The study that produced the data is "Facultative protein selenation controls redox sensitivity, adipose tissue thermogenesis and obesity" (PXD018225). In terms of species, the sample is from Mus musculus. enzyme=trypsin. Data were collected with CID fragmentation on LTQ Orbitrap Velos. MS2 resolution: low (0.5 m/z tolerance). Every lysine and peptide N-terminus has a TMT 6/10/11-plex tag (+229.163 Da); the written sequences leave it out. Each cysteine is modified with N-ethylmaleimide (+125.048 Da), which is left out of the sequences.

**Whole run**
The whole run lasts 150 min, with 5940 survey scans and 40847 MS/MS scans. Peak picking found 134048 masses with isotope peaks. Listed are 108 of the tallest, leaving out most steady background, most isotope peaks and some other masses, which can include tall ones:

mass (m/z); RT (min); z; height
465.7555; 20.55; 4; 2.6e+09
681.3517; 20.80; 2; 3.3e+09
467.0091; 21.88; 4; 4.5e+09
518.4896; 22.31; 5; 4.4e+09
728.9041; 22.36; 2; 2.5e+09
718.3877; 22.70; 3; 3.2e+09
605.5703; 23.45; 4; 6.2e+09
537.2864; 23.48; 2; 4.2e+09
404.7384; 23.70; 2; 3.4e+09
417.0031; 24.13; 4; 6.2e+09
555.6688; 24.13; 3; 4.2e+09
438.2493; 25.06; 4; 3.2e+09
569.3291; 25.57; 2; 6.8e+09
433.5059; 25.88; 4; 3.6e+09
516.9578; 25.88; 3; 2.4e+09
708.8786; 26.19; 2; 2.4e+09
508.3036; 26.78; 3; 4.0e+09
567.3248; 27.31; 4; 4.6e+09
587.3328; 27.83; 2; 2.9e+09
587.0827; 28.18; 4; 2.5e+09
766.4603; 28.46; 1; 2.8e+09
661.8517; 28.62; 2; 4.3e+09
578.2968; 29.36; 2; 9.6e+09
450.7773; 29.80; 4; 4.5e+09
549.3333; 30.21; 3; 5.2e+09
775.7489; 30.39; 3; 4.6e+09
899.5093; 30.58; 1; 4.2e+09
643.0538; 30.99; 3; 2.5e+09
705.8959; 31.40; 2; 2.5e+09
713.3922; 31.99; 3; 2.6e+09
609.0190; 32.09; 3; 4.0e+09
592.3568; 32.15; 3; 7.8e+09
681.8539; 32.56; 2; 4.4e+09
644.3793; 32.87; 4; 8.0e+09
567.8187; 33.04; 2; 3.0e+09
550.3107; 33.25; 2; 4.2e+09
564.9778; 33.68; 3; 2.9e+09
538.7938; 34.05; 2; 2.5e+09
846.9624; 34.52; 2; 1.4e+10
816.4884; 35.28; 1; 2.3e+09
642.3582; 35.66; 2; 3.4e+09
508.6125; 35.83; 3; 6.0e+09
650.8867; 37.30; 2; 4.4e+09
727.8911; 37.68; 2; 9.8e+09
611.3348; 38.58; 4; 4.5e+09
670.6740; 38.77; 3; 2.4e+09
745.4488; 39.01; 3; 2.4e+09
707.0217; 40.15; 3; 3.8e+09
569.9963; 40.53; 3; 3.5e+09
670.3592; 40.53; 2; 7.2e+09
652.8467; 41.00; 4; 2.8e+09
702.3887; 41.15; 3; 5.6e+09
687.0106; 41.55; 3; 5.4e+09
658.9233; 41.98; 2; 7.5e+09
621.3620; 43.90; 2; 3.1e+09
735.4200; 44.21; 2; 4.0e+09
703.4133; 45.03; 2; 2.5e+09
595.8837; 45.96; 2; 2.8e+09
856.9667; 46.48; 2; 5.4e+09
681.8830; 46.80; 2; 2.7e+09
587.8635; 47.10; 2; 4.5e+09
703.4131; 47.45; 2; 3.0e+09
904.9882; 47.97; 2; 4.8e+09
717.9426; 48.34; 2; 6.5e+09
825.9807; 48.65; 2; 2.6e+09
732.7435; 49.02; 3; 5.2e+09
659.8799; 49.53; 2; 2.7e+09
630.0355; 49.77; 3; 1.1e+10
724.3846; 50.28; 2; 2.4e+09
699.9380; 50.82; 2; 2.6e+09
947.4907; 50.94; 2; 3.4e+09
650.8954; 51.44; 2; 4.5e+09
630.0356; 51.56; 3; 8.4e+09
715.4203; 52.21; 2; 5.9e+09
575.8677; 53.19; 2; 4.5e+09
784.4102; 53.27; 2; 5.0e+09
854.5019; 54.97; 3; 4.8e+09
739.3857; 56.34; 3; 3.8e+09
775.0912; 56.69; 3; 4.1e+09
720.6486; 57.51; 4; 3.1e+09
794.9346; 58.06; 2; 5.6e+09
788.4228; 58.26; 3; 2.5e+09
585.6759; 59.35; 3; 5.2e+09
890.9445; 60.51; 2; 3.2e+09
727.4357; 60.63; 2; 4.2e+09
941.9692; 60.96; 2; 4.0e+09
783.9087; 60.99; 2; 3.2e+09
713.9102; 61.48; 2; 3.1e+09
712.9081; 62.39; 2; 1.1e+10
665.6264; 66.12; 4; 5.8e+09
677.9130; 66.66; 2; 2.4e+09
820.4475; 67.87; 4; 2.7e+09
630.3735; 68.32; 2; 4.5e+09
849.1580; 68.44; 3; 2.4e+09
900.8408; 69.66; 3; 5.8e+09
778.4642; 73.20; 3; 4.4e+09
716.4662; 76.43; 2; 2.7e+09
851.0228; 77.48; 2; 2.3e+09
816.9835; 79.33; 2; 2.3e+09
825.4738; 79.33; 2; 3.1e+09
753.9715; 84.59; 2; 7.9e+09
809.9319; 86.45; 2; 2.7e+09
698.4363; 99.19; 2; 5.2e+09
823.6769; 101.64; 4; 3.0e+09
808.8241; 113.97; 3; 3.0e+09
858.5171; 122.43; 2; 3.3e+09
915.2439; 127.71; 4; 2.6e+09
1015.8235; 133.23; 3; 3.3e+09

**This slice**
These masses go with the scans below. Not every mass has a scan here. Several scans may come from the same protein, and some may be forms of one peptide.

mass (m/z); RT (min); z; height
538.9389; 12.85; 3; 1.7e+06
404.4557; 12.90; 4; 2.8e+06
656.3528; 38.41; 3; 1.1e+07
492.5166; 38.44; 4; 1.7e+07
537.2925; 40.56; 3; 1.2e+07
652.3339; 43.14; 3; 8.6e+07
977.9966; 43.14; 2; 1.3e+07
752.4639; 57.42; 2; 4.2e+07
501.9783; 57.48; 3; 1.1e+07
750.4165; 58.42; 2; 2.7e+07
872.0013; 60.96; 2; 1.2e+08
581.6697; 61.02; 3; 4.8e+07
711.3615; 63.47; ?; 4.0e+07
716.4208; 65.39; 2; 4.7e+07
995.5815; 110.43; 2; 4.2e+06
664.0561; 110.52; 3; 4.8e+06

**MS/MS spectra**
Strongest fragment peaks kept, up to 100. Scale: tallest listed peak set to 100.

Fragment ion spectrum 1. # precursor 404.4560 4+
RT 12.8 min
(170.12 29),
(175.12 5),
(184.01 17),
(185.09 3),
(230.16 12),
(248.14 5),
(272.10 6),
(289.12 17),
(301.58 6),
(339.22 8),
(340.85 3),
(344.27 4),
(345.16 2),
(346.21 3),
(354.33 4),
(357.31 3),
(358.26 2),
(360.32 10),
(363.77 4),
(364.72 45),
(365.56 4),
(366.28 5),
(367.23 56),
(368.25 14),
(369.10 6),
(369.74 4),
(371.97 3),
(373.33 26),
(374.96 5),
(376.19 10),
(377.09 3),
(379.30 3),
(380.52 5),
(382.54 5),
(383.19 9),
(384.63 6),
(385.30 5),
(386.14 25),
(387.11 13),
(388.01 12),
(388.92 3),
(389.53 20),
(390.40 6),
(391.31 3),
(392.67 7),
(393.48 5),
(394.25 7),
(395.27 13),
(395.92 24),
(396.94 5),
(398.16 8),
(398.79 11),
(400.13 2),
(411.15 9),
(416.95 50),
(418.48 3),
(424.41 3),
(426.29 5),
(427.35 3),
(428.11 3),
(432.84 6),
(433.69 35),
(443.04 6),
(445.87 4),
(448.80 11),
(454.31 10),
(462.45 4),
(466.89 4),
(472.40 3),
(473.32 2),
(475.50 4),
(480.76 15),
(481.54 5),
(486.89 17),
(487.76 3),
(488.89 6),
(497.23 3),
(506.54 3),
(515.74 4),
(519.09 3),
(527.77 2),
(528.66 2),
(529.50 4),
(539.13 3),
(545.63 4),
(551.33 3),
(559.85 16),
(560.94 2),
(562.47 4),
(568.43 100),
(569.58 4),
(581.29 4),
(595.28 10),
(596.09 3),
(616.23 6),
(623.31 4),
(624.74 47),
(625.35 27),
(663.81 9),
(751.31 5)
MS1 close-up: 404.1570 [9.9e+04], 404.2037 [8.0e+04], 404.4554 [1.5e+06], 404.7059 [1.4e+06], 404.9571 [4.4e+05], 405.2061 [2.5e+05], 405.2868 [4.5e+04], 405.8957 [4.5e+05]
Likeliest peptide: HLCRPCHNR
Reliability: 99%
Source protein: LIM and senescent cell antigen-like-containing domain protein 1 (Lims1, Q99JW4) (or a close relative)
Explained peaks:
175.12: y1
289.12: y2
367.23: b1
368.25: b1 isotope
376.19: y5^2+
416.95: y8^3+
426.29: y3
454.31: y6^2+
568.43: y7^2+
595.28: b6^2+
624.74: y8^2+
663.81: b7^2+
751.31: y5

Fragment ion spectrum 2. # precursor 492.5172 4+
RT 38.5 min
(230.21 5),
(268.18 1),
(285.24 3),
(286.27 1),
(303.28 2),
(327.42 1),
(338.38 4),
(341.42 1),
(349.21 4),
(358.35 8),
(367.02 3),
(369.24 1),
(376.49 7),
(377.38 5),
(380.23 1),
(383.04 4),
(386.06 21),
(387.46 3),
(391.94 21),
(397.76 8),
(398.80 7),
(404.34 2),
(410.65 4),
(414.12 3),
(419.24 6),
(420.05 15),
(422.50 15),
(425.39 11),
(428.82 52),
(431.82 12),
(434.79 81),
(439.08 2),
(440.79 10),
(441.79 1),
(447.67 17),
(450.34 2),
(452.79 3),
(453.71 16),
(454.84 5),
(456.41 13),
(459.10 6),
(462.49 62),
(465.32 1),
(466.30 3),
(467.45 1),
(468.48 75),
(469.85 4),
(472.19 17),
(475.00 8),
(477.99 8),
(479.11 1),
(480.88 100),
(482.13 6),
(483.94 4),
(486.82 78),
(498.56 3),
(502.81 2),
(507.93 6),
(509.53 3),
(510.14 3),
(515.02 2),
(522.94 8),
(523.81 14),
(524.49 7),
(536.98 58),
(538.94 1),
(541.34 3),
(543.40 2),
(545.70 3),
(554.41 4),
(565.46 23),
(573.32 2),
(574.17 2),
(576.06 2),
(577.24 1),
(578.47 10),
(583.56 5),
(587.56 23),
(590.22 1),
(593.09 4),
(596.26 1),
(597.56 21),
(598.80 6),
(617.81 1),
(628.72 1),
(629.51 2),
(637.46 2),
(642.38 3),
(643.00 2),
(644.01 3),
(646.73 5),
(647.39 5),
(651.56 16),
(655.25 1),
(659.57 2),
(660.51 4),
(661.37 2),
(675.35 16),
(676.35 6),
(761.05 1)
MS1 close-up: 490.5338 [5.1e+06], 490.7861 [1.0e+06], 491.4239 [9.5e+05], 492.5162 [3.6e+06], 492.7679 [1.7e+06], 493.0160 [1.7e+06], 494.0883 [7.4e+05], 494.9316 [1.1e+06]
Likeliest peptide: QWHVEHFVCAK
Reliability: 90%
Source protein: LIM and senescent cell antigen-like-containing domain protein 1 (Lims1, Q99JW4) (or a close relative)
Explained peaks:
358.35: b1 or y1-H2O
431.82: b8^3+
523.81: b6^2+
597.56: b7^2+
675.35: y3
676.35: y3 isotope

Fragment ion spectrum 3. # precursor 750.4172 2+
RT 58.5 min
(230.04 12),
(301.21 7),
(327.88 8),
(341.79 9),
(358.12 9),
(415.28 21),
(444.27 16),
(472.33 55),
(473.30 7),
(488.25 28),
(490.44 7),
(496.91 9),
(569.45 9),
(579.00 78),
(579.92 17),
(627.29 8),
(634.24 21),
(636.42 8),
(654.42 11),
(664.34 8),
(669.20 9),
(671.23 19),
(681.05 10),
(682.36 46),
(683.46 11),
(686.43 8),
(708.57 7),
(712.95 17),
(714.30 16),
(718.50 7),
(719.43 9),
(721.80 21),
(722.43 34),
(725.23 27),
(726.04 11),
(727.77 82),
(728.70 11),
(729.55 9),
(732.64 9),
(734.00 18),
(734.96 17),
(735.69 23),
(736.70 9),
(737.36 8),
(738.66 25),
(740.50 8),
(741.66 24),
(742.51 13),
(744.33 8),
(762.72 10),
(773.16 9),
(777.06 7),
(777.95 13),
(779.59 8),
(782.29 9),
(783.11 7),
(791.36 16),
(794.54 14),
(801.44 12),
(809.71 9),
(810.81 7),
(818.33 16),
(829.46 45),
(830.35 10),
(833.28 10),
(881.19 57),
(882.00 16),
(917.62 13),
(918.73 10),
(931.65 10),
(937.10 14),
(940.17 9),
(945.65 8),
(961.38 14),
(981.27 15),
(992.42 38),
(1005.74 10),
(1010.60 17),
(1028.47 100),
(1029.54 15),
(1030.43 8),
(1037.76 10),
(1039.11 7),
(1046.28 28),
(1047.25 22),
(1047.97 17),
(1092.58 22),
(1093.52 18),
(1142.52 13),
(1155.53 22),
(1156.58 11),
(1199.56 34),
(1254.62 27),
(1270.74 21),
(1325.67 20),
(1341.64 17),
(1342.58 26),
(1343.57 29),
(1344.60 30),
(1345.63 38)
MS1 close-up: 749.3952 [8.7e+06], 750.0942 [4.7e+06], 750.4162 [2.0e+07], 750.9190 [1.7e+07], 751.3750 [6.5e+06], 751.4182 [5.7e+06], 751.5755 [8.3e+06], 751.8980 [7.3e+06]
Likeliest peptide: AGNPIFYYVAR
Reliability: 99%
Source protein: Neurofibromin (Nf1, Q04690)
Explained peaks:
301.21: b1
358.12: b2
444.27: a3
472.33: b3
473.30: b3 isotope
664.34: b5-H2O
671.23: y5
682.36: b5
683.46: b5 isotope
801.44: a6 or y6-NH3
818.33: y6
829.46: b6
830.35: b6 isotope
992.42: b7
1028.47: y8
1029.54: y8 isotope
1142.52: y9
1155.53: b8
1156.58: b8 isotope
1199.56: y10
1254.62: b9
1325.67: b10

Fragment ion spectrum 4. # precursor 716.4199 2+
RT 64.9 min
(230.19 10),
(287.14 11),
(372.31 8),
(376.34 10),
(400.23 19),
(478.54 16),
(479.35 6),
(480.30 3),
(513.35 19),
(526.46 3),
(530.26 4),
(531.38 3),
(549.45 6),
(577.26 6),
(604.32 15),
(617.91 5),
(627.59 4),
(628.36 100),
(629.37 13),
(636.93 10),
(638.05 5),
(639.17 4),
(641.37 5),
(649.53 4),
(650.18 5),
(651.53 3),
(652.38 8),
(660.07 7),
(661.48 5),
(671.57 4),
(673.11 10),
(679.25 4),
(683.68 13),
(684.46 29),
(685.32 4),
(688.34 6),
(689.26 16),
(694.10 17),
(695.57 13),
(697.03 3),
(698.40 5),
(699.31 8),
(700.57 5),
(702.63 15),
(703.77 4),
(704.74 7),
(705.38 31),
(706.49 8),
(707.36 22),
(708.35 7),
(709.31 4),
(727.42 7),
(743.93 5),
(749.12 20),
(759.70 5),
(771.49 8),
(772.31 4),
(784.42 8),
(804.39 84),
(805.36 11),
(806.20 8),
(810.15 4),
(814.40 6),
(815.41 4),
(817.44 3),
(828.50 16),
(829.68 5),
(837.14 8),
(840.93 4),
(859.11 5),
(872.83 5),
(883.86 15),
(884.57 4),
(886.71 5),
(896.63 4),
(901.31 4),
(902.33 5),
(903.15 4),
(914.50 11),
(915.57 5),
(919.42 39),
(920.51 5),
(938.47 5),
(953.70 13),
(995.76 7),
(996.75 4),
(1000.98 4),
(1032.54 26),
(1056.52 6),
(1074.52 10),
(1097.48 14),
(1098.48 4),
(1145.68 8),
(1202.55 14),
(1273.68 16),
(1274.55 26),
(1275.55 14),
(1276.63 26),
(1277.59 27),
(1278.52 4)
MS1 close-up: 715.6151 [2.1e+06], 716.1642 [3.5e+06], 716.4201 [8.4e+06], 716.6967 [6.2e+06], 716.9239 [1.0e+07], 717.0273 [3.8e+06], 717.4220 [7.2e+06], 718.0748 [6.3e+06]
Likeliest peptide: GLLDVTCK
Reliability: 99%
Source protein: S-phase kinase-associated protein 1 (Skp1, Q9WTX5)
Explained peaks:
287.14: b1
372.31: a2
376.34: y1
400.23: b2
513.35: b3
604.32: y2
628.36: b4
629.37: b4 isotope
688.34: y3-NH3
705.38: y3
706.49: y3 isotope
707.36: prec-H2O^2+
727.42: b5
804.39: y4
805.36: y4 isotope
828.50: b6
829.68: b6 isotope
919.42: y5
920.51: y5 isotope
1032.54: y6
1056.52: b7
1145.68: y7

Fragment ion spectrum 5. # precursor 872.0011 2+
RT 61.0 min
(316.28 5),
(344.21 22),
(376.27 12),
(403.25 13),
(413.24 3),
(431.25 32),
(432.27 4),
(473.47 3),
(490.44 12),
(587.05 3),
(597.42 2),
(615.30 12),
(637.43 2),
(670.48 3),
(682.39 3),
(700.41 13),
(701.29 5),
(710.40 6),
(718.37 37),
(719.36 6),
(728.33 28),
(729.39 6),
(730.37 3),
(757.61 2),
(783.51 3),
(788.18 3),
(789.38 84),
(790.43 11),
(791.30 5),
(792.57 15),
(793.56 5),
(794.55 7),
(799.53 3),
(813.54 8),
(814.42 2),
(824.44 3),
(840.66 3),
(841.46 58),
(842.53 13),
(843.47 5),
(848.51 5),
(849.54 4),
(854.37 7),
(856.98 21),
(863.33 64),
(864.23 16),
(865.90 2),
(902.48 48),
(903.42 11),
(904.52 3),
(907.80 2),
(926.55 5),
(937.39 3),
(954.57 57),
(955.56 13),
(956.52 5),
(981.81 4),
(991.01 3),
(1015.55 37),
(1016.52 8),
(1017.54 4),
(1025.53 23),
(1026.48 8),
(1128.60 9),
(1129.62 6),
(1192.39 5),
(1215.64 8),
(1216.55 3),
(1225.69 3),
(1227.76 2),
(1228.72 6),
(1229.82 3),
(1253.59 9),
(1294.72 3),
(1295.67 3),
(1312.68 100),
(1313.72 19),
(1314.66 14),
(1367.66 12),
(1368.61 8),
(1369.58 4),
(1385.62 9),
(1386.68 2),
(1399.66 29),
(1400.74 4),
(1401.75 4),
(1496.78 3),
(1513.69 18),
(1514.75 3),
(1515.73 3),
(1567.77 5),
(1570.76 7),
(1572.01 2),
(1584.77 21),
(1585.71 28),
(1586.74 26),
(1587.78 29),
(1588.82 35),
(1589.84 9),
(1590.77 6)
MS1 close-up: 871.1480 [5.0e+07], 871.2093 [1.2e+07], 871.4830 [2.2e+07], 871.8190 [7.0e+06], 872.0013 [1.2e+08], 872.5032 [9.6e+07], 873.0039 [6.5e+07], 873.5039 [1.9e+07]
Likeliest peptide: NSPSLLIACNK
Reliability: 99%
Source protein: Signal recognition particle receptor subunit beta (Srprb, P47758)
Explained peaks:
316.28: a1
344.21: b1
376.27: y1
403.25: a2
413.24: b2-H2O
431.25: b2
432.27: b2 isotope
490.44: y2
597.42: b4-H2O
615.30: b4
710.40: b5-H2O
718.37: y3
719.36: y3 isotope
728.33: b5
729.39: b5 isotope
789.38: y4
790.43: y4 isotope
824.44: b6-NH3
841.46: b6
842.53: b6 isotope
863.33: prec-H2O^2+
902.48: y5
903.42: y5 isotope
926.55: a7
954.57: b7
955.56: b7 isotope
1015.55: y6
1016.52: y6 isotope
1025.53: b8
1026.48: b8 isotope
1128.60: y7
1129.62: y7 isotope
1215.64: y8
1216.55: y8 isotope
1225.69: a9
1253.59: b9
1294.72: y9-H2O
1312.68: y9
1313.72: y9 isotope
1367.66: b10
1368.61: b10 isotope
1399.66: y10
1400.74: y10 isotope

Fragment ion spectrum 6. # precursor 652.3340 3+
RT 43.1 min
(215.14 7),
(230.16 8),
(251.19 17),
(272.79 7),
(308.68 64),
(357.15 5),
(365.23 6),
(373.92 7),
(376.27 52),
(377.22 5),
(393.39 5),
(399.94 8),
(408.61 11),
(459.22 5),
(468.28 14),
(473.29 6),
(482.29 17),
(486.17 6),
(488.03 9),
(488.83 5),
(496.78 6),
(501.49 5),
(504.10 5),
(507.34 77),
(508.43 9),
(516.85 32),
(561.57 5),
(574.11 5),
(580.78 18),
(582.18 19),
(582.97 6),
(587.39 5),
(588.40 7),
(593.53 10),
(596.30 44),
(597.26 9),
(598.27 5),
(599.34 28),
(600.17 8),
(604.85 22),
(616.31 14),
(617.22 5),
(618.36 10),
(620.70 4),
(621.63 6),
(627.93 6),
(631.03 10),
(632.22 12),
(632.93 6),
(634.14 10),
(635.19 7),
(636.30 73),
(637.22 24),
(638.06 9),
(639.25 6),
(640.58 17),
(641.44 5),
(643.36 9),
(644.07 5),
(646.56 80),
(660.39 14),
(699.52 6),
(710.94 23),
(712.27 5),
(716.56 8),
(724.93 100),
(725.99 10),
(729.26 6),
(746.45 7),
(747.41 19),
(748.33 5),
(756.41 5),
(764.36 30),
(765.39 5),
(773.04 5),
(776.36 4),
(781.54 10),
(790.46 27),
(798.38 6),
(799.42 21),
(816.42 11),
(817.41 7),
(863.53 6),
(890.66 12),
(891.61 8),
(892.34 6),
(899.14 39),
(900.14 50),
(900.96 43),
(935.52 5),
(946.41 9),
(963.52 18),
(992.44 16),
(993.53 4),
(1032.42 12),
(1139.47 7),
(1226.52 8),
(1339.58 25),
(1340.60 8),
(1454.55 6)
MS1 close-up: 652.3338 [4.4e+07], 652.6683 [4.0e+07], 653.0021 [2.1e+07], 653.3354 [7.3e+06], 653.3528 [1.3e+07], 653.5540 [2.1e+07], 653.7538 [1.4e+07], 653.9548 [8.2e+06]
Likeliest peptide: RDDLSFCQEMK
Reliability: 99%
Source protein: Neurofibromin (Nf1, Q04690)
Explained peaks:
251.19: b2^2+
308.68: b3^2+
365.23: b4^2+
376.27: y1
377.22: y1 isotope
408.61: b5^2+
482.29: b6^2+
496.78: y5^2+
507.34: y2
508.43: y2 isotope
588.40: a3
596.30: b7^2+
599.34: b3-NH3
600.17: b3-NH3 isotope
604.85: y7-H2O^2+
616.31: b3
617.22: b3 isotope
618.36: y3-H2O
636.30: y3
637.22: y3 isotope
646.56: prec-H2O^3+
660.39: b8^2+
724.93: b9^2+
729.26: b4
746.45: y4-H2O
747.41: y4-NH3
748.33: y4-NH3 isotope
764.36: y4
765.39: y4 isotope
776.36: y10-H2O^2+
781.54: b10-H2O^2+
790.46: b10^2+
798.38: b5-H2O
799.42: b5-NH3
816.42: b5
946.41: b6-NH3
963.52: b6
992.44: y5
993.53: y5 isotope
1139.47: y6
1226.52: y7
1339.58: y8
1340.60: y8 isotope

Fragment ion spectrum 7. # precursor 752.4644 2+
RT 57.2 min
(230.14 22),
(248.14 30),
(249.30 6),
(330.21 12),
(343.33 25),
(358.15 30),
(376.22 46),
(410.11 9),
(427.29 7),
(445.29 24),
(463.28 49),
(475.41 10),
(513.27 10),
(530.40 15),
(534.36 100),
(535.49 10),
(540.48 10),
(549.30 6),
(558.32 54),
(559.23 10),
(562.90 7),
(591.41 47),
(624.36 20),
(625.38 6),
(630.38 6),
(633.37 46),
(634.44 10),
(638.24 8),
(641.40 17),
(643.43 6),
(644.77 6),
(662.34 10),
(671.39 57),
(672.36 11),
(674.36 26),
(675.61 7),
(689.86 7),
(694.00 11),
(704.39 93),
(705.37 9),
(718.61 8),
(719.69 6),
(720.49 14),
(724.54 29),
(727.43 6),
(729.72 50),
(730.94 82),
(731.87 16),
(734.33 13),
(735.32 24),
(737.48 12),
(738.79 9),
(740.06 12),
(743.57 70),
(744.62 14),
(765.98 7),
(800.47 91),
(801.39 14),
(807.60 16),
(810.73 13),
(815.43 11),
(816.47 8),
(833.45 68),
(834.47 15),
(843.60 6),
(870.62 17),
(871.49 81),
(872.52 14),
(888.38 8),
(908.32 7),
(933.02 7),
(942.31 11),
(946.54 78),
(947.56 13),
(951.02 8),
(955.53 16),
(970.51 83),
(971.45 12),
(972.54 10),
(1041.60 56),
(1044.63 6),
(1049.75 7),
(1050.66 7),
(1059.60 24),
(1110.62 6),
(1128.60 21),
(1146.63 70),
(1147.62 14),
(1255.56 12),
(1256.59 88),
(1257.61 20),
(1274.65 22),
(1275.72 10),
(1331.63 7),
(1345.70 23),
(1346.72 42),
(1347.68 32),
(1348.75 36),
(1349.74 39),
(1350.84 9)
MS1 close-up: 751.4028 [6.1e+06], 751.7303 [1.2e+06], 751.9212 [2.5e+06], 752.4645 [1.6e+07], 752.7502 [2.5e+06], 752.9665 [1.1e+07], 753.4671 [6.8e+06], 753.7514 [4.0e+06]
Likeliest peptide: QSLLEAVASK
Reliability: 99%
Source protein: Trafficking protein particle complex subunit 12 (Trappc12, Q8K2L8)
Explained peaks:
330.21: a1
358.15: b1
376.22: y1
427.29: b2-H2O
445.29: b2 or y2-H2O
463.28: y2
530.40: a3 or y8^2+
534.36: y3
535.49: y3 isotope
558.32: b3
559.23: b3 isotope
633.37: y4
634.44: y4 isotope
643.43: a4
671.39: b4
672.36: b4 isotope
704.39: y5
705.37: y5 isotope
743.57: prec-H2O^2+
800.47: b5
801.39: b5 isotope
815.43: y6-H2O
833.45: y6
834.47: y6 isotope
871.49: b6
872.52: b6 isotope
946.54: y7
947.56: y7 isotope
970.51: b7
971.45: b7 isotope
1041.60: b8
1059.60: y8
1110.62: b9-H2O
1128.60: b9
1146.63: y9
1147.62: y9 isotope

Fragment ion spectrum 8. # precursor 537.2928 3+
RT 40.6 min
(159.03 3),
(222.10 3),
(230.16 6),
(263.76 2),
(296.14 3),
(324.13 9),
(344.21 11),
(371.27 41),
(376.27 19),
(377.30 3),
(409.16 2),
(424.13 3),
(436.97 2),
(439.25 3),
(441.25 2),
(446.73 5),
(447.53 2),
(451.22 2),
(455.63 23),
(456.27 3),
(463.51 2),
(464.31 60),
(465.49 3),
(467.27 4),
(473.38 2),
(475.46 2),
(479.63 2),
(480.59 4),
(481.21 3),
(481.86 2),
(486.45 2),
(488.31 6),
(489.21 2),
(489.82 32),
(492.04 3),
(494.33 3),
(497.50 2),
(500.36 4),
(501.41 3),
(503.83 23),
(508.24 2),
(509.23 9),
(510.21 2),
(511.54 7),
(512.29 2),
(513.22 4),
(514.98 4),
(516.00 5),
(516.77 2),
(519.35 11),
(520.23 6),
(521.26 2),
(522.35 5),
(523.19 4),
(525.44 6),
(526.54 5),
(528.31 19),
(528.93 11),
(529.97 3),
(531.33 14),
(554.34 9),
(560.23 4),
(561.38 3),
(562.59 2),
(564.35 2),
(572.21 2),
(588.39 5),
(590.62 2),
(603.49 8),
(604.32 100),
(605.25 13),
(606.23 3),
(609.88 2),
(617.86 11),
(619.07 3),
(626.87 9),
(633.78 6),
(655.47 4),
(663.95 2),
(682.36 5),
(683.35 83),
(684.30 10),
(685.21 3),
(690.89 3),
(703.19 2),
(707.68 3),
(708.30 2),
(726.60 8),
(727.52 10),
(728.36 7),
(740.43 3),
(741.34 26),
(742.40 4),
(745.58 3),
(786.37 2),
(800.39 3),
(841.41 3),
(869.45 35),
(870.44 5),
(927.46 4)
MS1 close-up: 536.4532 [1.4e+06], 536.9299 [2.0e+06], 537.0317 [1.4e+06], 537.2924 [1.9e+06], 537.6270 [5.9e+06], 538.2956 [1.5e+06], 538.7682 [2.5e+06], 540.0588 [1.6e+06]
Likeliest peptide: NPLEWHCK
Reliability: 99%
Source protein: Neurofibromin (Nf1, Q04690)
Explained peaks:
159.03: W immonium
344.21: b1
371.27: y3^2+
376.27: y1
377.30: y1 isotope
441.25: b2
464.31: y4^2+
503.83: b6^2+
528.93: y5^2+
531.33: prec-H2O^3+
554.34: b3
604.32: y2
605.25: y2 isotope
617.86: b7^2+
683.35: b4
684.30: b4 isotope
741.34: y3
742.40: y3 isotope
869.45: b5
870.44: b5 isotope
927.46: y4

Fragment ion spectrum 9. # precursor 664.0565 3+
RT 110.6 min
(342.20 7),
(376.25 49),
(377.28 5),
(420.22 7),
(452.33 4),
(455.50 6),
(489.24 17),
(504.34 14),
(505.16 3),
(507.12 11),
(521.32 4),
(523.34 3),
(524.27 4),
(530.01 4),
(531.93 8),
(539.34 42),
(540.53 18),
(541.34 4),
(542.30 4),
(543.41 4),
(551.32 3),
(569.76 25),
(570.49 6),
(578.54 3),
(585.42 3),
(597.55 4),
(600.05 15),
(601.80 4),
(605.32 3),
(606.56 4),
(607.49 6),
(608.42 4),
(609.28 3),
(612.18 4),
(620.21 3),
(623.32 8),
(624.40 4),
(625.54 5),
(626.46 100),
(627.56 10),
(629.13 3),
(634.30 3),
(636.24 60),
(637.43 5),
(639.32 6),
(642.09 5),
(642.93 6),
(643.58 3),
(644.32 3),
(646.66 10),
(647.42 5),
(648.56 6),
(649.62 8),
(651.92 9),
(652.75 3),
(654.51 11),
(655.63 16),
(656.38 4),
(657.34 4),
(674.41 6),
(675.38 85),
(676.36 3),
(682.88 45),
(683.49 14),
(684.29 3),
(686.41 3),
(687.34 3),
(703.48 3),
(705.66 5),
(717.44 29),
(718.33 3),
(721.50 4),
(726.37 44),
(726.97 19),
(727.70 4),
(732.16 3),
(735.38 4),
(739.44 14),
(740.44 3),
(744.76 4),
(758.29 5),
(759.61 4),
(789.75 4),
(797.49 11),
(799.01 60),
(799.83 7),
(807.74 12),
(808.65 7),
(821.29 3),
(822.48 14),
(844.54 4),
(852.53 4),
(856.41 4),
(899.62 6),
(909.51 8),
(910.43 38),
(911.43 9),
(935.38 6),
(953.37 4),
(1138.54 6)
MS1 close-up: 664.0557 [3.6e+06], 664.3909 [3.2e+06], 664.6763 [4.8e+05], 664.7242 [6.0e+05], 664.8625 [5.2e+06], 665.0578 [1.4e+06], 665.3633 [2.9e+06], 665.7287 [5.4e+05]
Likeliest peptide: NPNLELPMLLSYK
Reliability: 99%
Source protein: Isoform 2 of Phospholipid-transporting ATPase 11C (Atp11c, Q9QZW0-2)
Explained peaks:
376.25: y1
377.28: y1 isotope
504.34: b7^2+
521.32: y2-H2O
531.93: y7-H2O^2+
539.34: y2
540.53: y2 isotope
569.76: b8^2+
626.46: b9^2+ or y3
682.88: b10^2+
717.44: b11-H2O^2+
726.37: b11^2+
739.44: y4
740.44: y4 isotope
797.49: b5
799.01: b12-H2O^2+
807.74: b12^2+
852.53: y5
910.43: b6
911.43: b6 isotope
1138.54: b8

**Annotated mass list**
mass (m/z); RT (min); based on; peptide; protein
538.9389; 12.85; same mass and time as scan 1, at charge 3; HLCRPCHNR; Lims1 (or a close relative)
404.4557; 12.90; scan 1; HLCRPCHNR; Lims1 (or a close relative)
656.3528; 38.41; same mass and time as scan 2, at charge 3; QWHVEHFVCAK; Lims1 (or a close relative)
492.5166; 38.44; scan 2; QWHVEHFVCAK; Lims1 (or a close relative)
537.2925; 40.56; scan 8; NPLEWHCK; Nf1
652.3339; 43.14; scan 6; RDDLSFCQEMK; Nf1
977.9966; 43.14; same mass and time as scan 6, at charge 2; RDDLSFCQEMK; Nf1
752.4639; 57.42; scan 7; QSLLEAVASK; Trappc12
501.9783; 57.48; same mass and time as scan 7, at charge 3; QSLLEAVASK; Trappc12
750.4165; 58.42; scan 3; AGNPIFYYVAR; Nf1
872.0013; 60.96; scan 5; NSPSLLIACNK; Srprb
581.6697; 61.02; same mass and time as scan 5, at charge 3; NSPSLLIACNK; Srprb
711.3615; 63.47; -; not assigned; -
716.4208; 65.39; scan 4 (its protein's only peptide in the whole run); GLLDVTCK; Skp1 (rests on one peptide)
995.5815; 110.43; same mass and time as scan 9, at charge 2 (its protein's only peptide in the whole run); NPNLELPMLLSYK; Atp11c (rests on one peptide)
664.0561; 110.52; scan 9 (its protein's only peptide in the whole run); NPNLELPMLLSYK; Atp11c (rests on one peptide)

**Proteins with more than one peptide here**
- Scans 1 and 2: 2 peptides of LIM and senescent cell antigen-like-containing domain protein 1 (Lims1, Q99JW4). These scans cover residues 116-124 and 211-221 of its 325 residues. Each could also come from a close relative.
- Scans 3, 6 and 8: 3 peptides of Neurofibromin (Nf1, Q04690). These scans cover residues 1028-1038, 1603-1613 and 2367-2374 of its 2841 residues.